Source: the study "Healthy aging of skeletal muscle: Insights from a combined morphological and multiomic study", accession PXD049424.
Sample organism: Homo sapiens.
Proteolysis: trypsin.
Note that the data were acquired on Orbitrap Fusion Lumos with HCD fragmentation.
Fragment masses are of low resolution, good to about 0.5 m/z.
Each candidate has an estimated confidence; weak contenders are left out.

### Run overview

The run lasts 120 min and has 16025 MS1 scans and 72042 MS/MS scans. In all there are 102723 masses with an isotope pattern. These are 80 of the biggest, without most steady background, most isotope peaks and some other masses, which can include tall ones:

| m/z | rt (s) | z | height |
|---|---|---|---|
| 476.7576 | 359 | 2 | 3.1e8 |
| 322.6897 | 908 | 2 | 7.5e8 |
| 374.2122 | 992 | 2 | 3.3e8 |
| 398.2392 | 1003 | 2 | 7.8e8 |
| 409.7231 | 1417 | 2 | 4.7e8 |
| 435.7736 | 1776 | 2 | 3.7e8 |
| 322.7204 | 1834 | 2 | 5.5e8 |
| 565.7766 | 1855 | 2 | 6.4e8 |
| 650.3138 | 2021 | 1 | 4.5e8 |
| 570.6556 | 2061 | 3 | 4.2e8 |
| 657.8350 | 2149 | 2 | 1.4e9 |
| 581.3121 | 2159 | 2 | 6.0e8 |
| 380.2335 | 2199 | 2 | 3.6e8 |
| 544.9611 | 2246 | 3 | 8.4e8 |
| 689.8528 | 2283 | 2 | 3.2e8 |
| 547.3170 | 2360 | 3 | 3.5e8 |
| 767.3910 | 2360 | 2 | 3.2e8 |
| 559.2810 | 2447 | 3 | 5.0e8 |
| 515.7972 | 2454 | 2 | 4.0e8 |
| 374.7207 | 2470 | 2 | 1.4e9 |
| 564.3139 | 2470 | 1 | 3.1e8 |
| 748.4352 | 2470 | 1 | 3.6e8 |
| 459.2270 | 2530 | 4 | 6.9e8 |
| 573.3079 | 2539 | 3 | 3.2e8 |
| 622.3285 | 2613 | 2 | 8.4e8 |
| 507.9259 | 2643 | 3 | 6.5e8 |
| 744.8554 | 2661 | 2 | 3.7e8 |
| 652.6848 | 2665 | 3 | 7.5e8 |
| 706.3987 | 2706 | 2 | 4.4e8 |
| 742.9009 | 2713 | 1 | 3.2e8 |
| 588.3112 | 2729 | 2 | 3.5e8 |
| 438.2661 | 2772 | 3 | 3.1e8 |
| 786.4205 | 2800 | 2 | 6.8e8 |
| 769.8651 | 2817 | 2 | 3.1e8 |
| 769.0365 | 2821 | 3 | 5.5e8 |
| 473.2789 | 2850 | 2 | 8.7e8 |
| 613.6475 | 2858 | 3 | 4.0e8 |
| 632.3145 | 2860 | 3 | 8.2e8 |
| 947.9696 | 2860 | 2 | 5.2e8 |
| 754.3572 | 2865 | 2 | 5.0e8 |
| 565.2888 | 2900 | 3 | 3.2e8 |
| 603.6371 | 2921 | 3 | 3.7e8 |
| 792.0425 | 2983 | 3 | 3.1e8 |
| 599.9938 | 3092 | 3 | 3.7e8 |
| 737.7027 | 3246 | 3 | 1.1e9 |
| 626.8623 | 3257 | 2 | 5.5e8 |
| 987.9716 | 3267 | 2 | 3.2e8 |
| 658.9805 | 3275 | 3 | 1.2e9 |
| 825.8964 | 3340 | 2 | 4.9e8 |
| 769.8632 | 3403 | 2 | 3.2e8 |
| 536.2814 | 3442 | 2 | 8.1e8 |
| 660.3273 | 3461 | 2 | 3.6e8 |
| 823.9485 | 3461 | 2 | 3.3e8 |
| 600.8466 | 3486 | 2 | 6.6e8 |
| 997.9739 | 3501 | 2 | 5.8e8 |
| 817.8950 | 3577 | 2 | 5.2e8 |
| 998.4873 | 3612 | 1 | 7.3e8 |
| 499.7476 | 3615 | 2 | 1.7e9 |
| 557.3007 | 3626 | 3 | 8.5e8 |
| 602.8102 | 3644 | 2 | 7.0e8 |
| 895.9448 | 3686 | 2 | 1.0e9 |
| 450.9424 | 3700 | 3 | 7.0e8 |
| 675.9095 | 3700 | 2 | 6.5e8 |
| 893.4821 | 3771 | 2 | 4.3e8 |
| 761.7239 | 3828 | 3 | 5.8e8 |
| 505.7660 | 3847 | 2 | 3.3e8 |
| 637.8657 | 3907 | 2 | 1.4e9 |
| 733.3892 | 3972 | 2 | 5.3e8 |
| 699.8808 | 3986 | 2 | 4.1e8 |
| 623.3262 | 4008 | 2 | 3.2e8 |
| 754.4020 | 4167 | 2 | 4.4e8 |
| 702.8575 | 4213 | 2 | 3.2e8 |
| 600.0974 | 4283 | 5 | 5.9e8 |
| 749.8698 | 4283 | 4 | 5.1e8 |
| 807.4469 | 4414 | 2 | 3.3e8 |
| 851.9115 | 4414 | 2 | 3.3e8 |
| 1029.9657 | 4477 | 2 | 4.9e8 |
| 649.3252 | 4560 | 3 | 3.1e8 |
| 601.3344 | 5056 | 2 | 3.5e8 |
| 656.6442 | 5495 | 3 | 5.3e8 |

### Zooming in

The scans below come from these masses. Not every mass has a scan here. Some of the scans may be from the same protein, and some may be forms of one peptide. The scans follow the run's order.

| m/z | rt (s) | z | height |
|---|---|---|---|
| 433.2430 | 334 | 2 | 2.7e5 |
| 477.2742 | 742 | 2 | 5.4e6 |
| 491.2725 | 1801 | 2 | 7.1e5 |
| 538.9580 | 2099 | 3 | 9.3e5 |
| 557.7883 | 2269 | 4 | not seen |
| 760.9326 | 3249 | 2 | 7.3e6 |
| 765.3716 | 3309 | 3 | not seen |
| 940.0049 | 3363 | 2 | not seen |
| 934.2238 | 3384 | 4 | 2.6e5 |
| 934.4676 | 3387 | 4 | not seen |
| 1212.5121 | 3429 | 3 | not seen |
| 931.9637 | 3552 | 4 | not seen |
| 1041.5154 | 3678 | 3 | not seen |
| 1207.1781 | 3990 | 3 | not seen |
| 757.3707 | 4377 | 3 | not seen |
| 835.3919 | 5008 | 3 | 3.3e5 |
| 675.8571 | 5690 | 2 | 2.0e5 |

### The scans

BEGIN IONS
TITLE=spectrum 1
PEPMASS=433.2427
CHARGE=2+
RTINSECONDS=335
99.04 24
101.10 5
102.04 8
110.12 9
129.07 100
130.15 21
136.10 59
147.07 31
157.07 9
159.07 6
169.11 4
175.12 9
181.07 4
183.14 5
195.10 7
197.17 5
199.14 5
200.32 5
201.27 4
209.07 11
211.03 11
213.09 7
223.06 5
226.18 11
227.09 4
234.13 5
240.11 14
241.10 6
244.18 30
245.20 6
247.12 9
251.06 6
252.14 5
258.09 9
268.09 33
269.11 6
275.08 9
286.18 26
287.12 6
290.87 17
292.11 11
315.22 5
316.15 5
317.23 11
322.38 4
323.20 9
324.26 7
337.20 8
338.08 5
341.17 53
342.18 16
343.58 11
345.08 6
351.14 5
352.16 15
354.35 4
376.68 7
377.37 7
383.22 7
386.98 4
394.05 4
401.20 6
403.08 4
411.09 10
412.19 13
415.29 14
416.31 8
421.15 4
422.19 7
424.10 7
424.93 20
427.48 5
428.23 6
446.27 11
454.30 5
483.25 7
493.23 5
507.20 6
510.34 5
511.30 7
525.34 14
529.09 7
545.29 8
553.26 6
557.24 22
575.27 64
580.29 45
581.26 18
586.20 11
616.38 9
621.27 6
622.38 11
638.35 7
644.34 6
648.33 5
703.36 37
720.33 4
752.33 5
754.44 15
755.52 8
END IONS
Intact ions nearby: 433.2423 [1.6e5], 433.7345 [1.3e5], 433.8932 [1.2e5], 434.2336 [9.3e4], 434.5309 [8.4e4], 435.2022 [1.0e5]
Leading candidate: [+27.9949]-KEPAAPPK
Estimated confidence: 65%
Close rivals: K[+27.9949]EPAAPPK (confidence 20%); something else (confidence 15%)
Protein: Titin (TTN, Q8WZ42)
Fragment annotation under the best match: a_1 at 129.07, y_3 at 341.17, y_6 at 580.29, b_2-H2O at 268.09, y_1 at 147.07, y_2 at 244.18, b_2 at 286.18, y_6 M+1 at 581.26, y_6++ at 290.87, b_5 at 525.34, y_4 at 412.19, y_2-H2O at 226.18, b_6 at 622.38, b_1 at 157.07, y_3-H2O at 323.20, a_2 at 258.09, y_5 at 483.25, b_3 at 383.22, b_5-H2O at 507.20

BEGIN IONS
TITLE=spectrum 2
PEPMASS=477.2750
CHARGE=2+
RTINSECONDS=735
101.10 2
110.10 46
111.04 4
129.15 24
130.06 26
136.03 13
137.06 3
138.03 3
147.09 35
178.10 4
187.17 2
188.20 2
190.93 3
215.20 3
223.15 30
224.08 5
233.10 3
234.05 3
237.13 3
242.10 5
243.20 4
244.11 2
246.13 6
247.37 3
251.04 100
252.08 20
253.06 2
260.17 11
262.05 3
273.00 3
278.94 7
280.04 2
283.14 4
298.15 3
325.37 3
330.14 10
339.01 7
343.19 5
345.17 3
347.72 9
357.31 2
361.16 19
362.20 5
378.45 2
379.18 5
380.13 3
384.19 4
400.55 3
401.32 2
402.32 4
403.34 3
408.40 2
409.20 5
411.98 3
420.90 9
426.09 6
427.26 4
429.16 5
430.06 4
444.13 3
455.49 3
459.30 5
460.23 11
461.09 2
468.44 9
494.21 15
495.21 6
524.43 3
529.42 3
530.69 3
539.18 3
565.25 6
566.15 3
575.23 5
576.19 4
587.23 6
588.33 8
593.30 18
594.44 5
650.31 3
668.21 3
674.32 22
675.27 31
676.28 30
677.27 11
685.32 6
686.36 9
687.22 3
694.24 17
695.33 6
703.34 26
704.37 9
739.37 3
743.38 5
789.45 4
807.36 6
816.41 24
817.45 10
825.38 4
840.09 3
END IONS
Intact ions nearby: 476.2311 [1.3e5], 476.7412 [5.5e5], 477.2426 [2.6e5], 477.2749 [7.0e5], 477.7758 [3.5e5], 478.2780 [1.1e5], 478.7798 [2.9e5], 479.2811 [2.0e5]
Leading candidate: HLQDVTLK
Estimated confidence: 99%
Protein: Titin (TTN, Q8WZ42)
Fragment annotation: b_2 at 251.04, y_1 at 147.09, a_2 at 223.15, y_6 at 703.34, y_1-NH3 at 130.06, y_7 at 816.41, y_3 or b_3-H2O at 361.16, b_5 at 593.30, b_6 at 694.24, b_4 at 494.21, y_2 at 260.17, y_4 at 460.23, y_7 M+1 at 817.45, precursor-H2O++ at 468.44, y_6-NH3 at 686.36, y_6 M+1 at 704.37, b_6++ at 347.72, b_4 M+1 at 495.21, b_7 at 807.36, y_6-H2O at 685.32, b_6 M+1 at 695.33, b_3 at 379.18, b_5 M+1 at 594.44, y_2-H2O at 242.10, b_7-H2O at 789.45, b_2-H2O at 233.10, y_6-NH3 M+1 at 687.22, y_4 M+1 at 461.09

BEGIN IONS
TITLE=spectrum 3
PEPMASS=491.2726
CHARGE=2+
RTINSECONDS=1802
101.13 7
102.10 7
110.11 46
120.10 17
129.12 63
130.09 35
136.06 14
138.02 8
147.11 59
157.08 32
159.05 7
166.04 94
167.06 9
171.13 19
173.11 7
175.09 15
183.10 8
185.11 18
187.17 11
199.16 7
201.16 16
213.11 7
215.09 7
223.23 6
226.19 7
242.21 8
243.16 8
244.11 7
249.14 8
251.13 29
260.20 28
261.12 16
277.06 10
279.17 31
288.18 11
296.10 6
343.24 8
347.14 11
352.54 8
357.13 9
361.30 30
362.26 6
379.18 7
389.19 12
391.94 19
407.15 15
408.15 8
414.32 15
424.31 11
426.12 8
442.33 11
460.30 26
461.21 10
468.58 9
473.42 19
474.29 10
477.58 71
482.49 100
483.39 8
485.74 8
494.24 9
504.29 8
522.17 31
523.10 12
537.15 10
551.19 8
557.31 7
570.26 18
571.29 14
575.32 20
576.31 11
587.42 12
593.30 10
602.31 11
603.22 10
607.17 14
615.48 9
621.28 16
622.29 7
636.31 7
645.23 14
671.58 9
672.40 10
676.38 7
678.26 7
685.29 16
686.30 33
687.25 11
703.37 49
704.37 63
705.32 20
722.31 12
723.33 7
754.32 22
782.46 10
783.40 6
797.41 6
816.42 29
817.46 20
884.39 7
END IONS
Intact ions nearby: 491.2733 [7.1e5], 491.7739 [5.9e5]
Compared with scan 2, this peptide measures about 28.00 Da heavier. Recurring here: that scan's y_1, y_2, y_4, y_6 and y_7. Shifted by that mass: scan 2's b_2 to 279.17, b_3 to 407.15, b_4 to 522.17, b_5 to 621.28, b_6 to 722.31.
Leading candidate: [+27.9949]-HLQDVTLK
Estimated confidence: 90%
Protein: Titin (TTN, Q8WZ42)
Fragment annotation: precursor-H2O++ at 482.49, b_1 at 166.04, b_6-H2O at 704.37, y_1-H2O at 129.12, y_1 at 147.11, y_6 at 703.37, immonium H at 110.11, b_2 at 279.17, b_4 at 522.17, y_3 at 361.30, y_7 at 816.42, a_2 at 251.13, y_2 at 260.20, y_4 at 460.30, y_5 at 575.32, b_5 at 621.28, b_3 at 407.15, b_6 at 722.31, b_4 M+1 at 523.10, b_3-H2O at 389.19, y_4-H2O at 442.33, y_5++ at 288.18, y_4 M+1 at 461.21, b_4-H2O at 504.29, y_2-H2O at 242.21, a_1 at 138.02, a_3 at 379.18, y_5-H2O at 557.31, b_6 M+1 at 723.33, b_5 M+1 at 622.29, y_3 M+1 at 362.26

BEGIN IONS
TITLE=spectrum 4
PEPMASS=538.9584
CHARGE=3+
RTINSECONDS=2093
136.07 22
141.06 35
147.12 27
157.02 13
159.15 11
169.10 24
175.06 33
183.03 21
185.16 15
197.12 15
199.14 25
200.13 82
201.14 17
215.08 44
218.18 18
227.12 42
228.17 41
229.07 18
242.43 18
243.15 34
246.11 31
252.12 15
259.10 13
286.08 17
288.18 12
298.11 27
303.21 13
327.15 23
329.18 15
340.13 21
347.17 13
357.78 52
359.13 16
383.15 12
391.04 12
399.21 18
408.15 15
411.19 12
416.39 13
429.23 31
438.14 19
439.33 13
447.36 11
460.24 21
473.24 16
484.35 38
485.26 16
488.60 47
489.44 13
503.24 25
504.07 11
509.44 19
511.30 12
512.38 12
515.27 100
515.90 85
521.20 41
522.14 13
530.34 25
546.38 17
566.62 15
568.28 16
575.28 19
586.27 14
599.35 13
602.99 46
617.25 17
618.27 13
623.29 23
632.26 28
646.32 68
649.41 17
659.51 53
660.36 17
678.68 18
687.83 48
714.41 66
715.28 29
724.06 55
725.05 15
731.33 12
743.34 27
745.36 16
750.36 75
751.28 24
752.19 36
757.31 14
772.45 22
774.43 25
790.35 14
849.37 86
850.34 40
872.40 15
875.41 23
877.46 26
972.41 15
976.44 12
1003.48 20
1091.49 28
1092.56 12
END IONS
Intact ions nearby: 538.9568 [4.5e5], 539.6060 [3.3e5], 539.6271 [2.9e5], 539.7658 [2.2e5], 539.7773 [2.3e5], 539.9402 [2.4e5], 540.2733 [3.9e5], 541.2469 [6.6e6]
Leading candidate: APEIIDVSSKAEEVK
Estimated confidence: 99%
Protein: Titin (TTN, Q8WZ42)
Fragment annotation: y_13++ at 724.06, y_12++ at 659.51, y_9++ at 488.60, y_11++ at 602.99, b_10++ at 521.20, a_2 at 141.06, y_2 at 246.11, y_10 at 1091.49, y_1 at 147.12, b_3 at 298.11, y_8 at 877.46, b_2 at 169.10, y_14++ or y_7-H2O at 772.45, y_5 at 575.28, y_10++ at 546.38, y_7 at 790.35, y_9 at 976.44, y_10 M+1 at 1092.56, b_4 at 411.19

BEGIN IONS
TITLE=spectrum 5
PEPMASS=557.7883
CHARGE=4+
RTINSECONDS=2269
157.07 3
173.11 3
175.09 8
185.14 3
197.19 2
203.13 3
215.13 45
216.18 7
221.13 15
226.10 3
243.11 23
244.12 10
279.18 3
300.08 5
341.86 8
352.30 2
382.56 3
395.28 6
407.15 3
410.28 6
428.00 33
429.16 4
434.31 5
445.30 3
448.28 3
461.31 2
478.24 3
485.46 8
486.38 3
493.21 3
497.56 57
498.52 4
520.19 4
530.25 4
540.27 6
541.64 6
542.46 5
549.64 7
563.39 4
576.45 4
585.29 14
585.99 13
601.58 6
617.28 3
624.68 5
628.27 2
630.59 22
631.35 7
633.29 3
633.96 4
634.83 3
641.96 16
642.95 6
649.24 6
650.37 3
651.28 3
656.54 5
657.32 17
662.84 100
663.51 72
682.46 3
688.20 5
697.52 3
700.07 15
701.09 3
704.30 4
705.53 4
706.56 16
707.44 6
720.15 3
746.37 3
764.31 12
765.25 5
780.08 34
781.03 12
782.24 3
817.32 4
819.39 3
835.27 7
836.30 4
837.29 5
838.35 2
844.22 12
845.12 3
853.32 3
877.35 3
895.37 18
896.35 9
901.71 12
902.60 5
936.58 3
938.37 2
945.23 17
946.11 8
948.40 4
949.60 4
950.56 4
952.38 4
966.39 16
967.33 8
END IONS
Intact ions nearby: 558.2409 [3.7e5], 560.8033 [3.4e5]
Leading candidate: LEPSDKFEISIDGDRHTLR
Estimated confidence: 99%
Protein: Titin (TTN, Q8WZ42)
Fragment annotation: y_17+++ at 662.84, a_2 at 215.13, y_13++ at 780.08, y_7++ at 428.00, b_2 at 243.11, b_11++ or y_16+++ at 630.59, y_16++ at 945.23, y_12++ at 706.56, y_11++ at 641.96, y_10++ at 585.29, y_14++ at 844.22, y_15++ at 901.71, y_8++ at 485.46, y_5++ at 341.86, y_1 at 175.09, b_7 at 817.32, y_5 at 682.46

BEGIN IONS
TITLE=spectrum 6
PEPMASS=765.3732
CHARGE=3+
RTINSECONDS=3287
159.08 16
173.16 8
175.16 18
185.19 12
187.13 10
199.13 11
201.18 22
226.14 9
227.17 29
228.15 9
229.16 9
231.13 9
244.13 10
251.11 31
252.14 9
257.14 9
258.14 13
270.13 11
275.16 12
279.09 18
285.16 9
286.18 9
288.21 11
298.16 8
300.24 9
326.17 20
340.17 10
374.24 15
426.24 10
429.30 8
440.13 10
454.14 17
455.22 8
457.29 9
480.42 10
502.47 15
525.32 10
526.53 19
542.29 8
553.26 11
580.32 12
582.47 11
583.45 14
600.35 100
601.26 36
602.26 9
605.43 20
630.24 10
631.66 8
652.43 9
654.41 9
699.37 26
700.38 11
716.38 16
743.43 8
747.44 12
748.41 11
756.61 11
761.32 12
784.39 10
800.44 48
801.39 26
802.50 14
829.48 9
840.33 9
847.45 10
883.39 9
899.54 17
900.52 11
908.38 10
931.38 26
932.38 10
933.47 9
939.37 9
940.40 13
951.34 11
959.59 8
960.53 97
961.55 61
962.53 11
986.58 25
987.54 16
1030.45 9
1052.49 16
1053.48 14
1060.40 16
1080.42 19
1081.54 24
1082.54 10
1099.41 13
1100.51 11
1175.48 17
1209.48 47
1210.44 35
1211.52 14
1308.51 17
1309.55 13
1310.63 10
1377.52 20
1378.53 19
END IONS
Leading candidate: MFFASHTEEEVSVTVPEVQK
Estimated confidence: 99%
Protein: Titin (TTN, Q8WZ42)
Fragment annotation: y_5 at 600.35, y_7 at 800.44, b_10 at 1209.48, y_5 M+1 at 601.26, b_10 M+1 at 1210.44, a_2 at 251.11, y_6 at 699.37, y_7 M+1 at 801.39, y_9 at 986.58, b_10++ at 605.43, b_12-H2O at 1377.52, b_9 at 1080.42, b_12-H2O M+1 at 1378.53, b_2 at 279.09, y_8 at 899.54, b_11 at 1308.51, a_9 at 1052.49, y_9 M+1 at 987.54, y_3 at 374.24, b_11 M+1 at 1309.55, y_2-NH3 at 258.14, y_2 at 275.16, b_8 at 951.34, y_8 M+1 at 900.52, y_6 M+1 at 700.38, b_3 at 426.24, y_2-H2O at 257.14

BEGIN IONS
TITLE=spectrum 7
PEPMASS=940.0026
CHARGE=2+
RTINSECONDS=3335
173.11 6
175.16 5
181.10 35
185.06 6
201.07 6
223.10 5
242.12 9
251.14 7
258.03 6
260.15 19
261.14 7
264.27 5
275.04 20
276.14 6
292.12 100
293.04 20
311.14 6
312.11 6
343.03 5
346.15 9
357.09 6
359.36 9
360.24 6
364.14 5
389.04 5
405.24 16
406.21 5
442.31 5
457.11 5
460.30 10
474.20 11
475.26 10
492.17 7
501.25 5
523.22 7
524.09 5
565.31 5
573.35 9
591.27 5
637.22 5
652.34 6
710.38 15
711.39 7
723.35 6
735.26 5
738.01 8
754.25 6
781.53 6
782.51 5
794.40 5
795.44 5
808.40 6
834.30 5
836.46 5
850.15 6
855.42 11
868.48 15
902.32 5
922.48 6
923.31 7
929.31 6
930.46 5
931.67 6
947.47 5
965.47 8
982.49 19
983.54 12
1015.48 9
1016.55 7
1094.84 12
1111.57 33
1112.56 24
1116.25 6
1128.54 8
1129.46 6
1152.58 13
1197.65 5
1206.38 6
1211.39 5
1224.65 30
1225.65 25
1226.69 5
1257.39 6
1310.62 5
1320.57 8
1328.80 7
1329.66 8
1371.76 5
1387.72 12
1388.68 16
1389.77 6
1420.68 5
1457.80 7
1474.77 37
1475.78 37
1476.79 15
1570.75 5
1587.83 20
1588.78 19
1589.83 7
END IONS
Leading candidate: YQISYLENSAHLTVLK
Estimated confidence: 99%
Protein: Titin (TTN, Q8WZ42)
Fragment annotation: b_2 at 292.12, y_13 at 1474.77, y_13 M+1 at 1475.78, y_10 at 1111.57, y_11 at 1224.65, y_11 M+1 at 1225.65, y_10 M+1 at 1112.56, b_2-NH3 at 275.04, y_14 at 1587.83, y_2 at 260.15, y_14 M+1 at 1588.78, y_9 at 982.49, b_3 at 405.24, y_6 at 710.38, y_8 at 868.48, b_10-NH3 at 1152.58, y_12 at 1387.72, y_9 M+1 at 983.54, b_4-H2O at 474.20, y_4 at 460.30, y_5 at 573.35, y_3 at 359.36, y_2-H2O at 242.12, y_13++ at 738.01, y_9-NH3 at 965.47, b_4 at 492.17, y_13-NH3 at 1457.80, y_6 M+1 at 711.39, y_7 at 781.53, y_14++ at 794.40, b_3 M+1 at 406.21, y_14-NH3 at 1570.75, b_5-H2O at 637.22, y_4-H2O at 442.31

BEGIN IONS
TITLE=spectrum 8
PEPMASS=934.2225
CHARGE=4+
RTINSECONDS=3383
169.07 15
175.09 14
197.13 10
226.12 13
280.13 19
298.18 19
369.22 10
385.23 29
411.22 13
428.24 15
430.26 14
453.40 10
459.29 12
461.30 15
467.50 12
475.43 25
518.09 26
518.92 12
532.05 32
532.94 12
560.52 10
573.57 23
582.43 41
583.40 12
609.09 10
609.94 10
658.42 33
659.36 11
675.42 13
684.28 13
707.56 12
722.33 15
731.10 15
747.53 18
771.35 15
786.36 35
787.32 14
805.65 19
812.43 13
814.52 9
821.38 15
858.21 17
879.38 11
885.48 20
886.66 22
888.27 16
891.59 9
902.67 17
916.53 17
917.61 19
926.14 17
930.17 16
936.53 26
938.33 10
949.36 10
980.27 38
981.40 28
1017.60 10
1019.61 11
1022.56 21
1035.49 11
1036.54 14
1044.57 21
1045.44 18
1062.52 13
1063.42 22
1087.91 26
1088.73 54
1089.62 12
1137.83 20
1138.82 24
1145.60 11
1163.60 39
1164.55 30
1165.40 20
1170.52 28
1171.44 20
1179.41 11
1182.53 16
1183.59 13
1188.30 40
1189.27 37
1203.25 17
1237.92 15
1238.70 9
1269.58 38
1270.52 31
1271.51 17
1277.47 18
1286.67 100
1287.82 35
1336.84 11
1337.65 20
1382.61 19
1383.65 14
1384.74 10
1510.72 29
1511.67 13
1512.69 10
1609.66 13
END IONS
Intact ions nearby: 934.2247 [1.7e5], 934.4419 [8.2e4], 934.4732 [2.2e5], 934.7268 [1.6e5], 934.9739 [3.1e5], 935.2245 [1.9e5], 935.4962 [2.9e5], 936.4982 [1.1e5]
Leading candidate: KPPVFDQHLTPVTVSEGEYVQLSC[+57.0215]HVQGSEPIR
Estimated confidence: 99%
Protein: Titin (TTN, Q8WZ42)
Fragment annotation: b_10++ at 582.43, y_21++ at 1188.30, b_10 at 1163.60, y_17++ at 980.27, y_11 at 1269.58, y_7 at 786.36, y_6 at 658.42, b_9++ at 532.05, y_11 M+1 at 1270.52, b_10 M+1 at 1164.55, y_3 at 385.23, y_13 at 1510.72, y_19++ at 1087.91, b_8++ at 475.43, b_9-H2O or y_18++ at 1044.57, y_9 at 1022.56, y_20++ or y_30+++ at 1137.83, y_8 at 885.48, y_12 at 1382.61, y_10 at 1182.53, b_13++ at 731.10, y_22++ at 1237.92, y_1 at 175.09, y_12 M+1 at 1383.65, y_7 M+1 at 787.32, b_2 at 226.12, y_13 M+1 at 1511.67, b_6 at 684.28, y_10 M+1 at 1183.59, b_9 at 1062.52, b_7 at 812.43, y_14 at 1609.66, b_10-H2O at 1145.60, y_24++ at 1336.84, y_6 M+1 at 659.36

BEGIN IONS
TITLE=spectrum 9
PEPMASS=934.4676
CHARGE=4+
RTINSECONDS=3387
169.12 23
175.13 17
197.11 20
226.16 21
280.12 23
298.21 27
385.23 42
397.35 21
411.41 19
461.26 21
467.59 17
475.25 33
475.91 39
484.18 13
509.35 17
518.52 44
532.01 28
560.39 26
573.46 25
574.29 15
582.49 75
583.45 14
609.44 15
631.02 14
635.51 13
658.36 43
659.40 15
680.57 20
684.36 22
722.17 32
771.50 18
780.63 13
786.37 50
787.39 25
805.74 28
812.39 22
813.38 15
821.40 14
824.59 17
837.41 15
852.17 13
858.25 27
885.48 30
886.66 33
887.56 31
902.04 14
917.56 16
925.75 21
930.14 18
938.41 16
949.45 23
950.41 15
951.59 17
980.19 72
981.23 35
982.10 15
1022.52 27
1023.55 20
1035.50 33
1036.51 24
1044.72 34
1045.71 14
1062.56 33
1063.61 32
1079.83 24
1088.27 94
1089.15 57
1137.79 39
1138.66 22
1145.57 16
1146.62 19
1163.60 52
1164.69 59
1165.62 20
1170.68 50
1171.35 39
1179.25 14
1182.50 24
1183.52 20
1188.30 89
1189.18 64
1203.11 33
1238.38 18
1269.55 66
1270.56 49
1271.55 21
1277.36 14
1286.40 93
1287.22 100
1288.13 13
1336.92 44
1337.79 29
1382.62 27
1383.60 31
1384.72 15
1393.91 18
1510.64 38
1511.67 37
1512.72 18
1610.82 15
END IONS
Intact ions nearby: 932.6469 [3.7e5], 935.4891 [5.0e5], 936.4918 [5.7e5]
Leading candidate: KPPVFDQHLTPVTVSEGEYVQ[+0.9840]LSC[+57.0215]HVQGSEPIR
Estimated confidence: 45%
Close rivals: KPPVFDQHLTPVTVSEGEYVQLSC[+57.0215]HVQGSEPIR via the M+1 peak (confidence 5%); something else (confidence 50%)
Protein: Titin (TTN, Q8WZ42), if the peptide is right
Fragment annotation under the best match: y_19++ at 1088.27, y_23++ at 1286.40, b_10++ at 582.49, y_17++ at 980.19, y_11 at 1269.55, b_10 at 1163.60, y_31+++ at 1170.68, y_7 at 786.37, y_11 M+1 at 1270.56, y_24++ at 1336.92, y_6 at 658.36, y_3 at 385.23, y_20++ at 1137.79, y_13 at 1511.67, y_32+++ at 1203.11, b_8++ at 475.25, b_9 at 1062.56, y_8 at 885.48, b_9++ at 532.01, y_9 at 1022.52, y_23+++ at 858.25, y_12 at 1382.62, y_7 M+1 at 787.39, y_10 at 1182.50, b_8 at 949.45, b_7 at 812.39, b_6 at 684.36, b_2 at 226.16, y_10 M+1 at 1183.52, b_12++ at 680.57, y_9 M+1 at 1023.55, y_22++ at 1238.38, y_25++ at 1393.91, y_13 M+1 at 1512.72, y_1 at 175.13, b_10-H2O at 1145.57, y_14 at 1610.82, y_6 M+1 at 659.40, b_7 M+1 at 813.38, b_8 M+1 at 950.41, b_23++ at 1277.36, b_11++ at 631.02, b_14++ at 780.63

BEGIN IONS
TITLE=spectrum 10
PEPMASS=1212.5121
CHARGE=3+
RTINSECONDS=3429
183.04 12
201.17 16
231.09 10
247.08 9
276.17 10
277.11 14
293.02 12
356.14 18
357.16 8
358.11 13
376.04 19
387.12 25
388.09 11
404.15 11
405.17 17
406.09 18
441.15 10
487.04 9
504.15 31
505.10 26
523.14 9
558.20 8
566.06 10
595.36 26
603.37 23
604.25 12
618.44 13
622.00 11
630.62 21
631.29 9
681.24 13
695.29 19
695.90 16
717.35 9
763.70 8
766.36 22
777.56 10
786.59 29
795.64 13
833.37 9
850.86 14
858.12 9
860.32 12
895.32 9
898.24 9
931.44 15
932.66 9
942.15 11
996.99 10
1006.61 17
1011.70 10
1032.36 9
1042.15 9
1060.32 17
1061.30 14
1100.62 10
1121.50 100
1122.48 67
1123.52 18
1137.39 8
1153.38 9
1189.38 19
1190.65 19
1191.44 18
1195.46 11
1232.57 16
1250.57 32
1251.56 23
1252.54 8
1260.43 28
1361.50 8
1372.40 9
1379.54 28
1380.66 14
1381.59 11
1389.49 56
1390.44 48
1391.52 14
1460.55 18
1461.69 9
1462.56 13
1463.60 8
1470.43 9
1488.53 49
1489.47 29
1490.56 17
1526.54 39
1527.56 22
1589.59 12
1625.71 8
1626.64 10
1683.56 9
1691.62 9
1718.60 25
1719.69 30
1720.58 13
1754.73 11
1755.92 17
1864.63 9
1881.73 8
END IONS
Leading candidate: EEEREEEEEAEVTEYEVM[+15.9949]EEPEEYVVEEK
Estimated confidence: 99%
Protein: Titin (TTN, Q8WZ42)
Fragment annotation: y_9 at 1121.50, y_9 M+1 at 1122.48, b_11 at 1389.49, b_12 at 1488.53, b_11 M+1 at 1390.44, y_12 at 1526.54, y_10 at 1250.57, y_4 at 504.15, b_14 M+1 at 1719.69, b_12 M+1 at 1489.47, y_11 at 1379.54, b_10 at 1260.43, b_9++ at 595.36, b_14 at 1718.60, y_3-H2O at 387.12, y_5 at 603.37, y_10 M+1 at 1251.56, y_6 at 766.36, y_12 M+1 at 1527.56, b_10++ at 630.62, b_11++ at 695.29, b_9 at 1189.38, a_12 at 1460.55, y_3 at 405.17, b_8 at 1060.32, b_7 at 931.44, b_14-H2O++ at 850.86, b_8 M+1 at 1061.30, y_11 M+1 at 1380.66, b_13 at 1589.59, y_5 M+1 at 604.25, b_14++ at 860.32, y_14 at 1754.73, a_2 at 231.09, y_2 at 276.17, b_16-H2O++ at 996.99, y_7 at 895.32, a_8 at 1032.36, b_11-NH3 at 1372.40, a_11 or y_11-H2O at 1361.50, y_13 at 1625.71, b_15 at 1881.73

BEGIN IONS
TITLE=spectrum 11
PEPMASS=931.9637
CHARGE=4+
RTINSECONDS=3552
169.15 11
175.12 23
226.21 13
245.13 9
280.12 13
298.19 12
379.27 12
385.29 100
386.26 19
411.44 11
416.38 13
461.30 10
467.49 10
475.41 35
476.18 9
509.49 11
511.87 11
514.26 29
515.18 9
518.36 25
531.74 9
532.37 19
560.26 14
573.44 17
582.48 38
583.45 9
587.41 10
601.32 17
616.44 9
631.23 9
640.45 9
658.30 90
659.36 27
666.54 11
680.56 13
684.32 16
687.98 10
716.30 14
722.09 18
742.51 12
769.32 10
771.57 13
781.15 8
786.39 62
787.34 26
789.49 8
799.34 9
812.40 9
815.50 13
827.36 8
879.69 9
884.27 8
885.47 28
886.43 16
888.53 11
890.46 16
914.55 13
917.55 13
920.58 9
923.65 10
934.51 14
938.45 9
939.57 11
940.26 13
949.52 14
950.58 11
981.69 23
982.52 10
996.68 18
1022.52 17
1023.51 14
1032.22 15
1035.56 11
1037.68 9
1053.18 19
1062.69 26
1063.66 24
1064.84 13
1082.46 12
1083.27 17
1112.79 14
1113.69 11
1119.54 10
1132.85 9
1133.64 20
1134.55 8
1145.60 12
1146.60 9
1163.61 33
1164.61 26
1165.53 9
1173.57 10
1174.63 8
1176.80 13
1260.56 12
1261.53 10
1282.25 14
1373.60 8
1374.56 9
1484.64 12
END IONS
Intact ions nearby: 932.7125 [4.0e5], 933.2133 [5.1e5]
Compared with scan 8, the neutral mass is about 9.04 Da lighter. The peaks in common include scan 8's b_10, b_10++, y_1, y_3, y_6, y_7, y_8 and y_9. Moved by the same mass: scan 8's y_10 to 1173.57, y_11 to 1260.56, y_12 to 1373.60.
Leading candidate: KPPVFDQHLTPVTVSEGEYVQLSC[+47.9847]HVQGSEPIR
Estimated confidence: 90%
Protein: Titin (TTN, Q8WZ42)
Fragment annotation: y_3 at 385.29, y_6 at 658.30, y_7 at 786.39, b_10++ at 582.48, b_8++ at 475.41, b_10 at 1163.61, y_4 at 514.26, y_8 at 885.47, y_6 M+1 at 659.36, b_10 M+1 at 1164.61, y_7 M+1 at 787.34, y_1 at 175.12, b_18++ at 981.69, y_3 M+1 at 386.26, y_9 at 1022.52, y_5 at 601.32, y_8 M+1 at 886.43, b_6 at 684.32, b_20++ at 1112.79, b_8 at 949.52, b_21++ at 1176.80, b_12++ at 680.56, b_2 at 226.21, y_13-NH3 at 1484.64, y_11 at 1260.56, b_10-H2O at 1145.60, y_9++ at 511.87, b_16++ or y_24+++ at 888.53, b_8 M+1 at 950.58, y_11 M+1 at 1261.53, y_10 at 1173.57, y_4 M+1 at 515.18, b_7 at 812.40, b_9++ at 531.74, y_12 at 1373.60, y_10 M+1 at 1174.63

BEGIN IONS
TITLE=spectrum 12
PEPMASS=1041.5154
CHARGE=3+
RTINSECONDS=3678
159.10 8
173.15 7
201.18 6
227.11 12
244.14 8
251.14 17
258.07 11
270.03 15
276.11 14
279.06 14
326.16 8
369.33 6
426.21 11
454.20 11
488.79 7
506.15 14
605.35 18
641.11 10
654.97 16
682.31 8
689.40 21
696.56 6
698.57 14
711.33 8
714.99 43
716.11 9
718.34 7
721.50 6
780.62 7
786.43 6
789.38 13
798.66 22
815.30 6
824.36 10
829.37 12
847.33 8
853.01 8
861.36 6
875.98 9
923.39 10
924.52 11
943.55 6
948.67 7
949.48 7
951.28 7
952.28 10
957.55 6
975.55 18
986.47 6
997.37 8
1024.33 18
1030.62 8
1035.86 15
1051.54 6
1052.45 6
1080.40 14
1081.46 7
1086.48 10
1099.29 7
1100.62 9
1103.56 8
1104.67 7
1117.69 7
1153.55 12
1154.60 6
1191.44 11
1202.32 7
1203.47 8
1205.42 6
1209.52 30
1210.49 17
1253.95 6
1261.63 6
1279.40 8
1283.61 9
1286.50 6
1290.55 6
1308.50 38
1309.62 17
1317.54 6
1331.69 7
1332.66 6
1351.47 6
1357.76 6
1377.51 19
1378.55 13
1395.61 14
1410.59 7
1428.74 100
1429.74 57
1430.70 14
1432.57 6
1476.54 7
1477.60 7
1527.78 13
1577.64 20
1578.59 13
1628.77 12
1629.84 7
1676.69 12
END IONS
Against scan 6, this peptide measures about 828.43 Da heavier. The peaks in common include that scan's b_2, b_3, b_8, b_9, b_10 and b_11. Shifted by that mass: scan 6's y_2 to 1103.56 (y_9 here), y_5 to 1428.74 (y_12 here), y_6 to 1527.78 (y_13 here), y_7 to 1628.77 (y_14 here).
Leading candidate: MFFASHTEEEVSVTVPEVQKEIVTEEK
Estimated confidence: 99%
Protein: Titin (TTN, Q8WZ42)
Fragment annotation: y_12 at 1428.74, y_12 M+1 at 1429.74, y_12++ at 714.99, b_11 at 1308.50, b_10 at 1209.52, b_14++ at 798.66, b_14-H2O at 1577.64, b_12-H2O at 1377.51, y_5 or b_10++ at 605.35, y_8 at 975.55, b_10 M+1 at 1210.49, b_11 M+1 at 1309.62, a_2 at 251.14, b_11++ at 654.97, precursor-H2O+++ at 1035.86, y_4 at 506.15, b_9 at 1080.40, b_2 at 279.06, b_12 at 1395.61, y_2 at 276.11, b_12++ at 698.57, y_13 at 1527.78, b_12-H2O M+1 at 1378.55, b_14-H2O++ at 789.38, b_14-H2O M+1 at 1578.59, y_7-H2O at 829.37, b_15-H2O at 1676.69, y_14 at 1628.77, y_2-H2O at 258.07, b_3 at 426.21, b_10-H2O at 1191.44, a_8 at 923.39, y_19++ or y_9-NH3 at 1086.48, y_7 at 847.33, y_9 at 1103.56, b_13-H2O at 1476.54, y_6 at 718.34, b_8 at 951.28, y_11 at 1331.69, b_9 M+1 at 1081.46, b_13-H2O M+1 at 1477.60, y_14 M+1 at 1629.84, b_11-H2O at 1290.55, y_11 M+1 at 1332.66

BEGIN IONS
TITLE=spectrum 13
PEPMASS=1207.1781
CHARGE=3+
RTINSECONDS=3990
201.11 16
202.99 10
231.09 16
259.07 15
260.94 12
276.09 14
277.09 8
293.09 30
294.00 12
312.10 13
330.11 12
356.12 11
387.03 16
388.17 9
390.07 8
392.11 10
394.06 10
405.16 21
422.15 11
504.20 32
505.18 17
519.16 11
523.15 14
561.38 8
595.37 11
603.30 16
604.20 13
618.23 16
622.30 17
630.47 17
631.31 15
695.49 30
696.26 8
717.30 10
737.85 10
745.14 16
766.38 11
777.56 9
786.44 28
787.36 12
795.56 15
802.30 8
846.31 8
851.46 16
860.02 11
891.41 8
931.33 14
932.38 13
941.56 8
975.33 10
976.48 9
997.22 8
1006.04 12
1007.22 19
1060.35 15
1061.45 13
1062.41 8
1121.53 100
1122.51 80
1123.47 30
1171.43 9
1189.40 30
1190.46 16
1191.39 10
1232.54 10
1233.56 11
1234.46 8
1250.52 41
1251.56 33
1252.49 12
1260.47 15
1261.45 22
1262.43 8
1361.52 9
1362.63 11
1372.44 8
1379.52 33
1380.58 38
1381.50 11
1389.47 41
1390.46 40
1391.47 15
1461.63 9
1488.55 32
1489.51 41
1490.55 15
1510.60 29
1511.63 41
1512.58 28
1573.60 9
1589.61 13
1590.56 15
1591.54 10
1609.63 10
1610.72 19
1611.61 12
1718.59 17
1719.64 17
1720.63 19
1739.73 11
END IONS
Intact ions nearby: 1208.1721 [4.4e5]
Relative to scan 10, this peptide measures about 16.00 Da lighter. The peaks in common include scan 10's y_2, y_3, y_4, y_5, y_6, y_9, y_10 and y_11. Shifted by that mass: that scan's y_12 to 1510.60, y_13 to 1609.63.
Leading candidate: EEEREEEEEAEVTEYEVMEEPEEYVVEEK
Estimated confidence: 99%
Protein: Titin (TTN, Q8WZ42)
Fragment annotation: y_9 at 1121.53, y_9 M+1 at 1122.51, b_11 at 1389.47, y_10 at 1250.52, b_11 M+1 at 1390.46, y_11 at 1379.52, y_10 M+1 at 1251.56, y_4 at 504.20, b_12 at 1488.55, b_11++ at 695.49, b_9 at 1189.40, y_12 at 1510.60, y_3 at 405.16, b_14 at 1718.59, b_14 M+1 at 1719.64, y_5 at 603.30, b_9 M+1 at 1190.46, a_2 at 231.09, b_2 at 259.07, b_13++ at 795.56, b_13 M+1 at 1590.56, b_8 at 1060.35, b_10 at 1260.47, y_2 at 276.09, b_7 at 931.33, b_13 at 1589.61, b_16++ at 1006.04, b_9++ at 595.37, y_6 at 766.38, b_14++ at 860.02, y_13 at 1609.63, y_10-H2O at 1232.54, b_9-H2O or y_19-H2O++ at 1171.43, y_11-H2O or a_11 at 1361.52, b_11-NH3 at 1372.44, b_6 at 802.30, y_9++ at 561.38, b_15++ at 941.56

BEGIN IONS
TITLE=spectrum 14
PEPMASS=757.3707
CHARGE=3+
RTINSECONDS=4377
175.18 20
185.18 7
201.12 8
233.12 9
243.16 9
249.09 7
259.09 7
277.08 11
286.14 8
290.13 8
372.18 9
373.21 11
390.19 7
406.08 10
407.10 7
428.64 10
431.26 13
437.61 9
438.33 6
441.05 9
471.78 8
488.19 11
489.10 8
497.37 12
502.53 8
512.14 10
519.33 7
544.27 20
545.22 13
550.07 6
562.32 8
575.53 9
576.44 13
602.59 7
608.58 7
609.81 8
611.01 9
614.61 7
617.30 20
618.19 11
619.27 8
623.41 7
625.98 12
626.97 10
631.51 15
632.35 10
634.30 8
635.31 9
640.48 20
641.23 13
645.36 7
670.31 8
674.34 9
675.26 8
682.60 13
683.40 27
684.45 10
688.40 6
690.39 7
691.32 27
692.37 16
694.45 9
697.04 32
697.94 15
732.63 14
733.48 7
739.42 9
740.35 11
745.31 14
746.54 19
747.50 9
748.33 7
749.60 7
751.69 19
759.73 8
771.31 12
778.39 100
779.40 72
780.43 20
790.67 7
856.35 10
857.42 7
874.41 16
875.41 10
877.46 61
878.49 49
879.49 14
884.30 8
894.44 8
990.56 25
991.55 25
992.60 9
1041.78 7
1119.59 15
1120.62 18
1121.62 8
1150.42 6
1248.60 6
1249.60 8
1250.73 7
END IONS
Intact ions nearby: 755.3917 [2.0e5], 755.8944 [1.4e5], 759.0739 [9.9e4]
Leading candidate: SERDEKEFEELVSFIQQR via the M+1 peak
Estimated confidence: 25%
Close rivals: SERDEKEFEELVSFIQ[+0.9840]QR (confidence 25%); SERDEKEFEELVSFIQQ[+0.9840]R (confidence 15%); something else (confidence 35%)
Protein: Titin (TTN, Q8WZ42), if the peptide is right
Fragment annotation under the best match: y_6 at 778.39, y_7 at 877.46, b_11++ at 697.04, y_5 at 691.32, y_8 at 990.56, b_10++ at 640.48, y_1 at 175.18, y_4 at 544.27, b_5 at 617.30, b_12++ at 746.54, b_7 at 874.41, y_5 M+1 at 692.37, y_9 at 1119.59, b_6 at 745.31, y_3 at 431.26, b_4 at 488.19, b_3 or b_6++ at 373.21, b_7 M+1 at 875.41, b_7-H2O at 856.35, y_5-NH3 at 674.34, y_2-NH3 at 286.14, b_9 at 1150.42, y_10 at 1248.60

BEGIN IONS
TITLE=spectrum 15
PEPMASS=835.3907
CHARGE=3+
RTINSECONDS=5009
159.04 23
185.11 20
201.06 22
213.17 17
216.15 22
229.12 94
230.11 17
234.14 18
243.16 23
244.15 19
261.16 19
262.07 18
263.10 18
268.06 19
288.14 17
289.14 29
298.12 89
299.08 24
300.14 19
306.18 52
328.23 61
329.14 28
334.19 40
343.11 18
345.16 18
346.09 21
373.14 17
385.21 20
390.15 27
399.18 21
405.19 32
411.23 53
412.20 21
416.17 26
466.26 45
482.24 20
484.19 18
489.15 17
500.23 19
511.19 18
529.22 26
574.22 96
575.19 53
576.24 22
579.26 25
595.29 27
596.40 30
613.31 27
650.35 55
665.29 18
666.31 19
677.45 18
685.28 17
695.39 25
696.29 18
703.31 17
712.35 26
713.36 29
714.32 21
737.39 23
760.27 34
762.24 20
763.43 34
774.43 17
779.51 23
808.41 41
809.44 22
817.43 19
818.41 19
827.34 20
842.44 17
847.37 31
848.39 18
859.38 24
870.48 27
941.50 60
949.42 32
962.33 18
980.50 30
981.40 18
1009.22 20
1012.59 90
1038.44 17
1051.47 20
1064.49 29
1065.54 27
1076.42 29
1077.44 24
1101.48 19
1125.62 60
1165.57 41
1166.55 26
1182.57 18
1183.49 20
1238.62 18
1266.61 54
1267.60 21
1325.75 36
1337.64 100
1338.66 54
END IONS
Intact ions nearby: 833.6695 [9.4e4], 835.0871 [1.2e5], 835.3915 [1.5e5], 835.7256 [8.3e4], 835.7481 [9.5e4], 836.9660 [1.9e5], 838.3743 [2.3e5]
Leading candidate: NNVATLVFNQVDINDSGEYIC[+47.9847]K
Estimated confidence: 85%
Close rivals: something else (confidence 15%)
Protein: Titin (TTN, Q8WZ42)
Fragment annotation: y_4 at 574.22, b_2 at 229.12, y_2 at 298.12, b_3 at 328.23, y_3 at 411.23, y_6 at 760.27, y_7 at 847.37, y_9 at 1076.42, b_6-H2O or y_10++ at 595.29, b_6 at 613.31, b_7 at 712.35, b_7-NH3 at 695.39, y_9 M+1 at 1077.44, a_2 at 201.06, b_4 at 399.18, b_5 at 500.23, y_8 at 962.33, y_7 M+1 at 848.39, y_5 at 703.31, y_5-H2O at 685.28, b_8-NH3 at 842.44

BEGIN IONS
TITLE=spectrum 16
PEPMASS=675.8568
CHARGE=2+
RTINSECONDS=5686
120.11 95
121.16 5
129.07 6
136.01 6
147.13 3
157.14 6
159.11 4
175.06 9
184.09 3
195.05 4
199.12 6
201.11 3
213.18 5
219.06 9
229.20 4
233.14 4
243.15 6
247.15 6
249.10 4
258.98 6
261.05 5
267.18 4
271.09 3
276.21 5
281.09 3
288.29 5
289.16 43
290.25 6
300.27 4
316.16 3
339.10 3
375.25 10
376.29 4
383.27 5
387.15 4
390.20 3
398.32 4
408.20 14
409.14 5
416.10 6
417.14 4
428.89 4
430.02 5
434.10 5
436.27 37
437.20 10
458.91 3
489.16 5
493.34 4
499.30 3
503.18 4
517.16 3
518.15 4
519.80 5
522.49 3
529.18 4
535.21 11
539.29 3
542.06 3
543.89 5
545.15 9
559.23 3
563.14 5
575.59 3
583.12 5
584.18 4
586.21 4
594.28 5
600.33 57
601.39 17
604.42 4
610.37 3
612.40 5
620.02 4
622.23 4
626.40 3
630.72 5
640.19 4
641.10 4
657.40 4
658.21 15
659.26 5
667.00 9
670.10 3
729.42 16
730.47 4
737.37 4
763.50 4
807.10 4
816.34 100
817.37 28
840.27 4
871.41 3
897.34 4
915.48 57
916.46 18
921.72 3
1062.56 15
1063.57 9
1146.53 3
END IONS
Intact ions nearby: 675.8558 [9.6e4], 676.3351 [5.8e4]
Leading candidate: [+27.9949]-LFFVSEPQSIR
Estimated confidence: 80%
Close rivals: something else (confidence 20%)
Protein: Titin (TTN, Q8WZ42), if the peptide is right
Fragment annotation: y_7 at 816.34, immonium F at 120.11, y_5 at 600.33, y_8 at 915.48, b_2 at 289.16, b_3 at 436.27, y_7 M+1 at 817.37, y_8 M+1 at 916.46, y_5 M+1 at 601.39, y_6 at 729.42, y_9 at 1062.56, a_3 at 408.20, b_4 at 535.21, b_3 M+1 at 437.20, y_3 at 375.25, y_1 at 175.06, precursor-H2O++ at 667.00, y_1-H2O at 157.14, y_2 at 288.29, b_5 at 622.23, y_6 M+1 at 730.47

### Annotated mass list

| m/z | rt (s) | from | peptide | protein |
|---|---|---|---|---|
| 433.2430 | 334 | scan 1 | [+27.9949]-KEPAAPPK (site uncertain) | TTN |
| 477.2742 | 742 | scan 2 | HLQDVTLK | TTN |
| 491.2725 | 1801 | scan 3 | [+27.9949]-HLQDVTLK | TTN |
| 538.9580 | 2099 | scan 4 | APEIIDVSSKAEEVK | TTN |
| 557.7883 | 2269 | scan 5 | LEPSDKFEISIDGDRHTLR | TTN |
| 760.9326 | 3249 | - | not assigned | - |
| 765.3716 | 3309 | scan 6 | MFFASHTEEEVSVTVPEVQK | TTN |
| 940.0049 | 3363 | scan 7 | YQISYLENSAHLTVLK | TTN |
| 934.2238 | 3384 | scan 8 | KPPVFDQHLTPVTVSEGEYVQLSC[+57.0215]HVQGSEPIR | TTN |
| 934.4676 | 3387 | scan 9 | KPPVFDQHLTPVTVSEGEYVQ[+0.9840]LSC[+57.0215]HVQGSEPIR (only a guess) | TTN, if the peptide is right |
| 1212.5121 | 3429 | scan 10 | EEEREEEEEAEVTEYEVM[+15.9949]EEPEEYVVEEK | TTN |
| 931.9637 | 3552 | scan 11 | KPPVFDQHLTPVTVSEGEYVQLSC[+47.9847]HVQGSEPIR | TTN |
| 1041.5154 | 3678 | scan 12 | MFFASHTEEEVSVTVPEVQKEIVTEEK | TTN |
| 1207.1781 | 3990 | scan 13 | EEEREEEEEAEVTEYEVMEEPEEYVVEEK | TTN |
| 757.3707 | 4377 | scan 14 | SERDEKEFEELVSFIQQR via the M+1 peak (only a guess) | TTN, if the peptide is right |
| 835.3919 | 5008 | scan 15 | NNVATLVFNQVDINDSGEYIC[+47.9847]K | TTN |
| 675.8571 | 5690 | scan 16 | [+27.9949]-LFFVSEPQSIR (uncertain) | TTN, if the peptide is right |

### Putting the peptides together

- Scans 1, 2, 3, 4, 5, 6, 7, 8, 10, 11, 12, 13 and 15: 10 peptides of Titin (TTN, Q8WZ42). These scans cover residues 8940-8961, 9126-9141, 9271-9303, 9624-9642, 9677-9684, 9951-9965, 10174-10200, 10263-10270 and 10438-10466 of its 34350 residues. Scans 9, 14 and 16 may belong here too.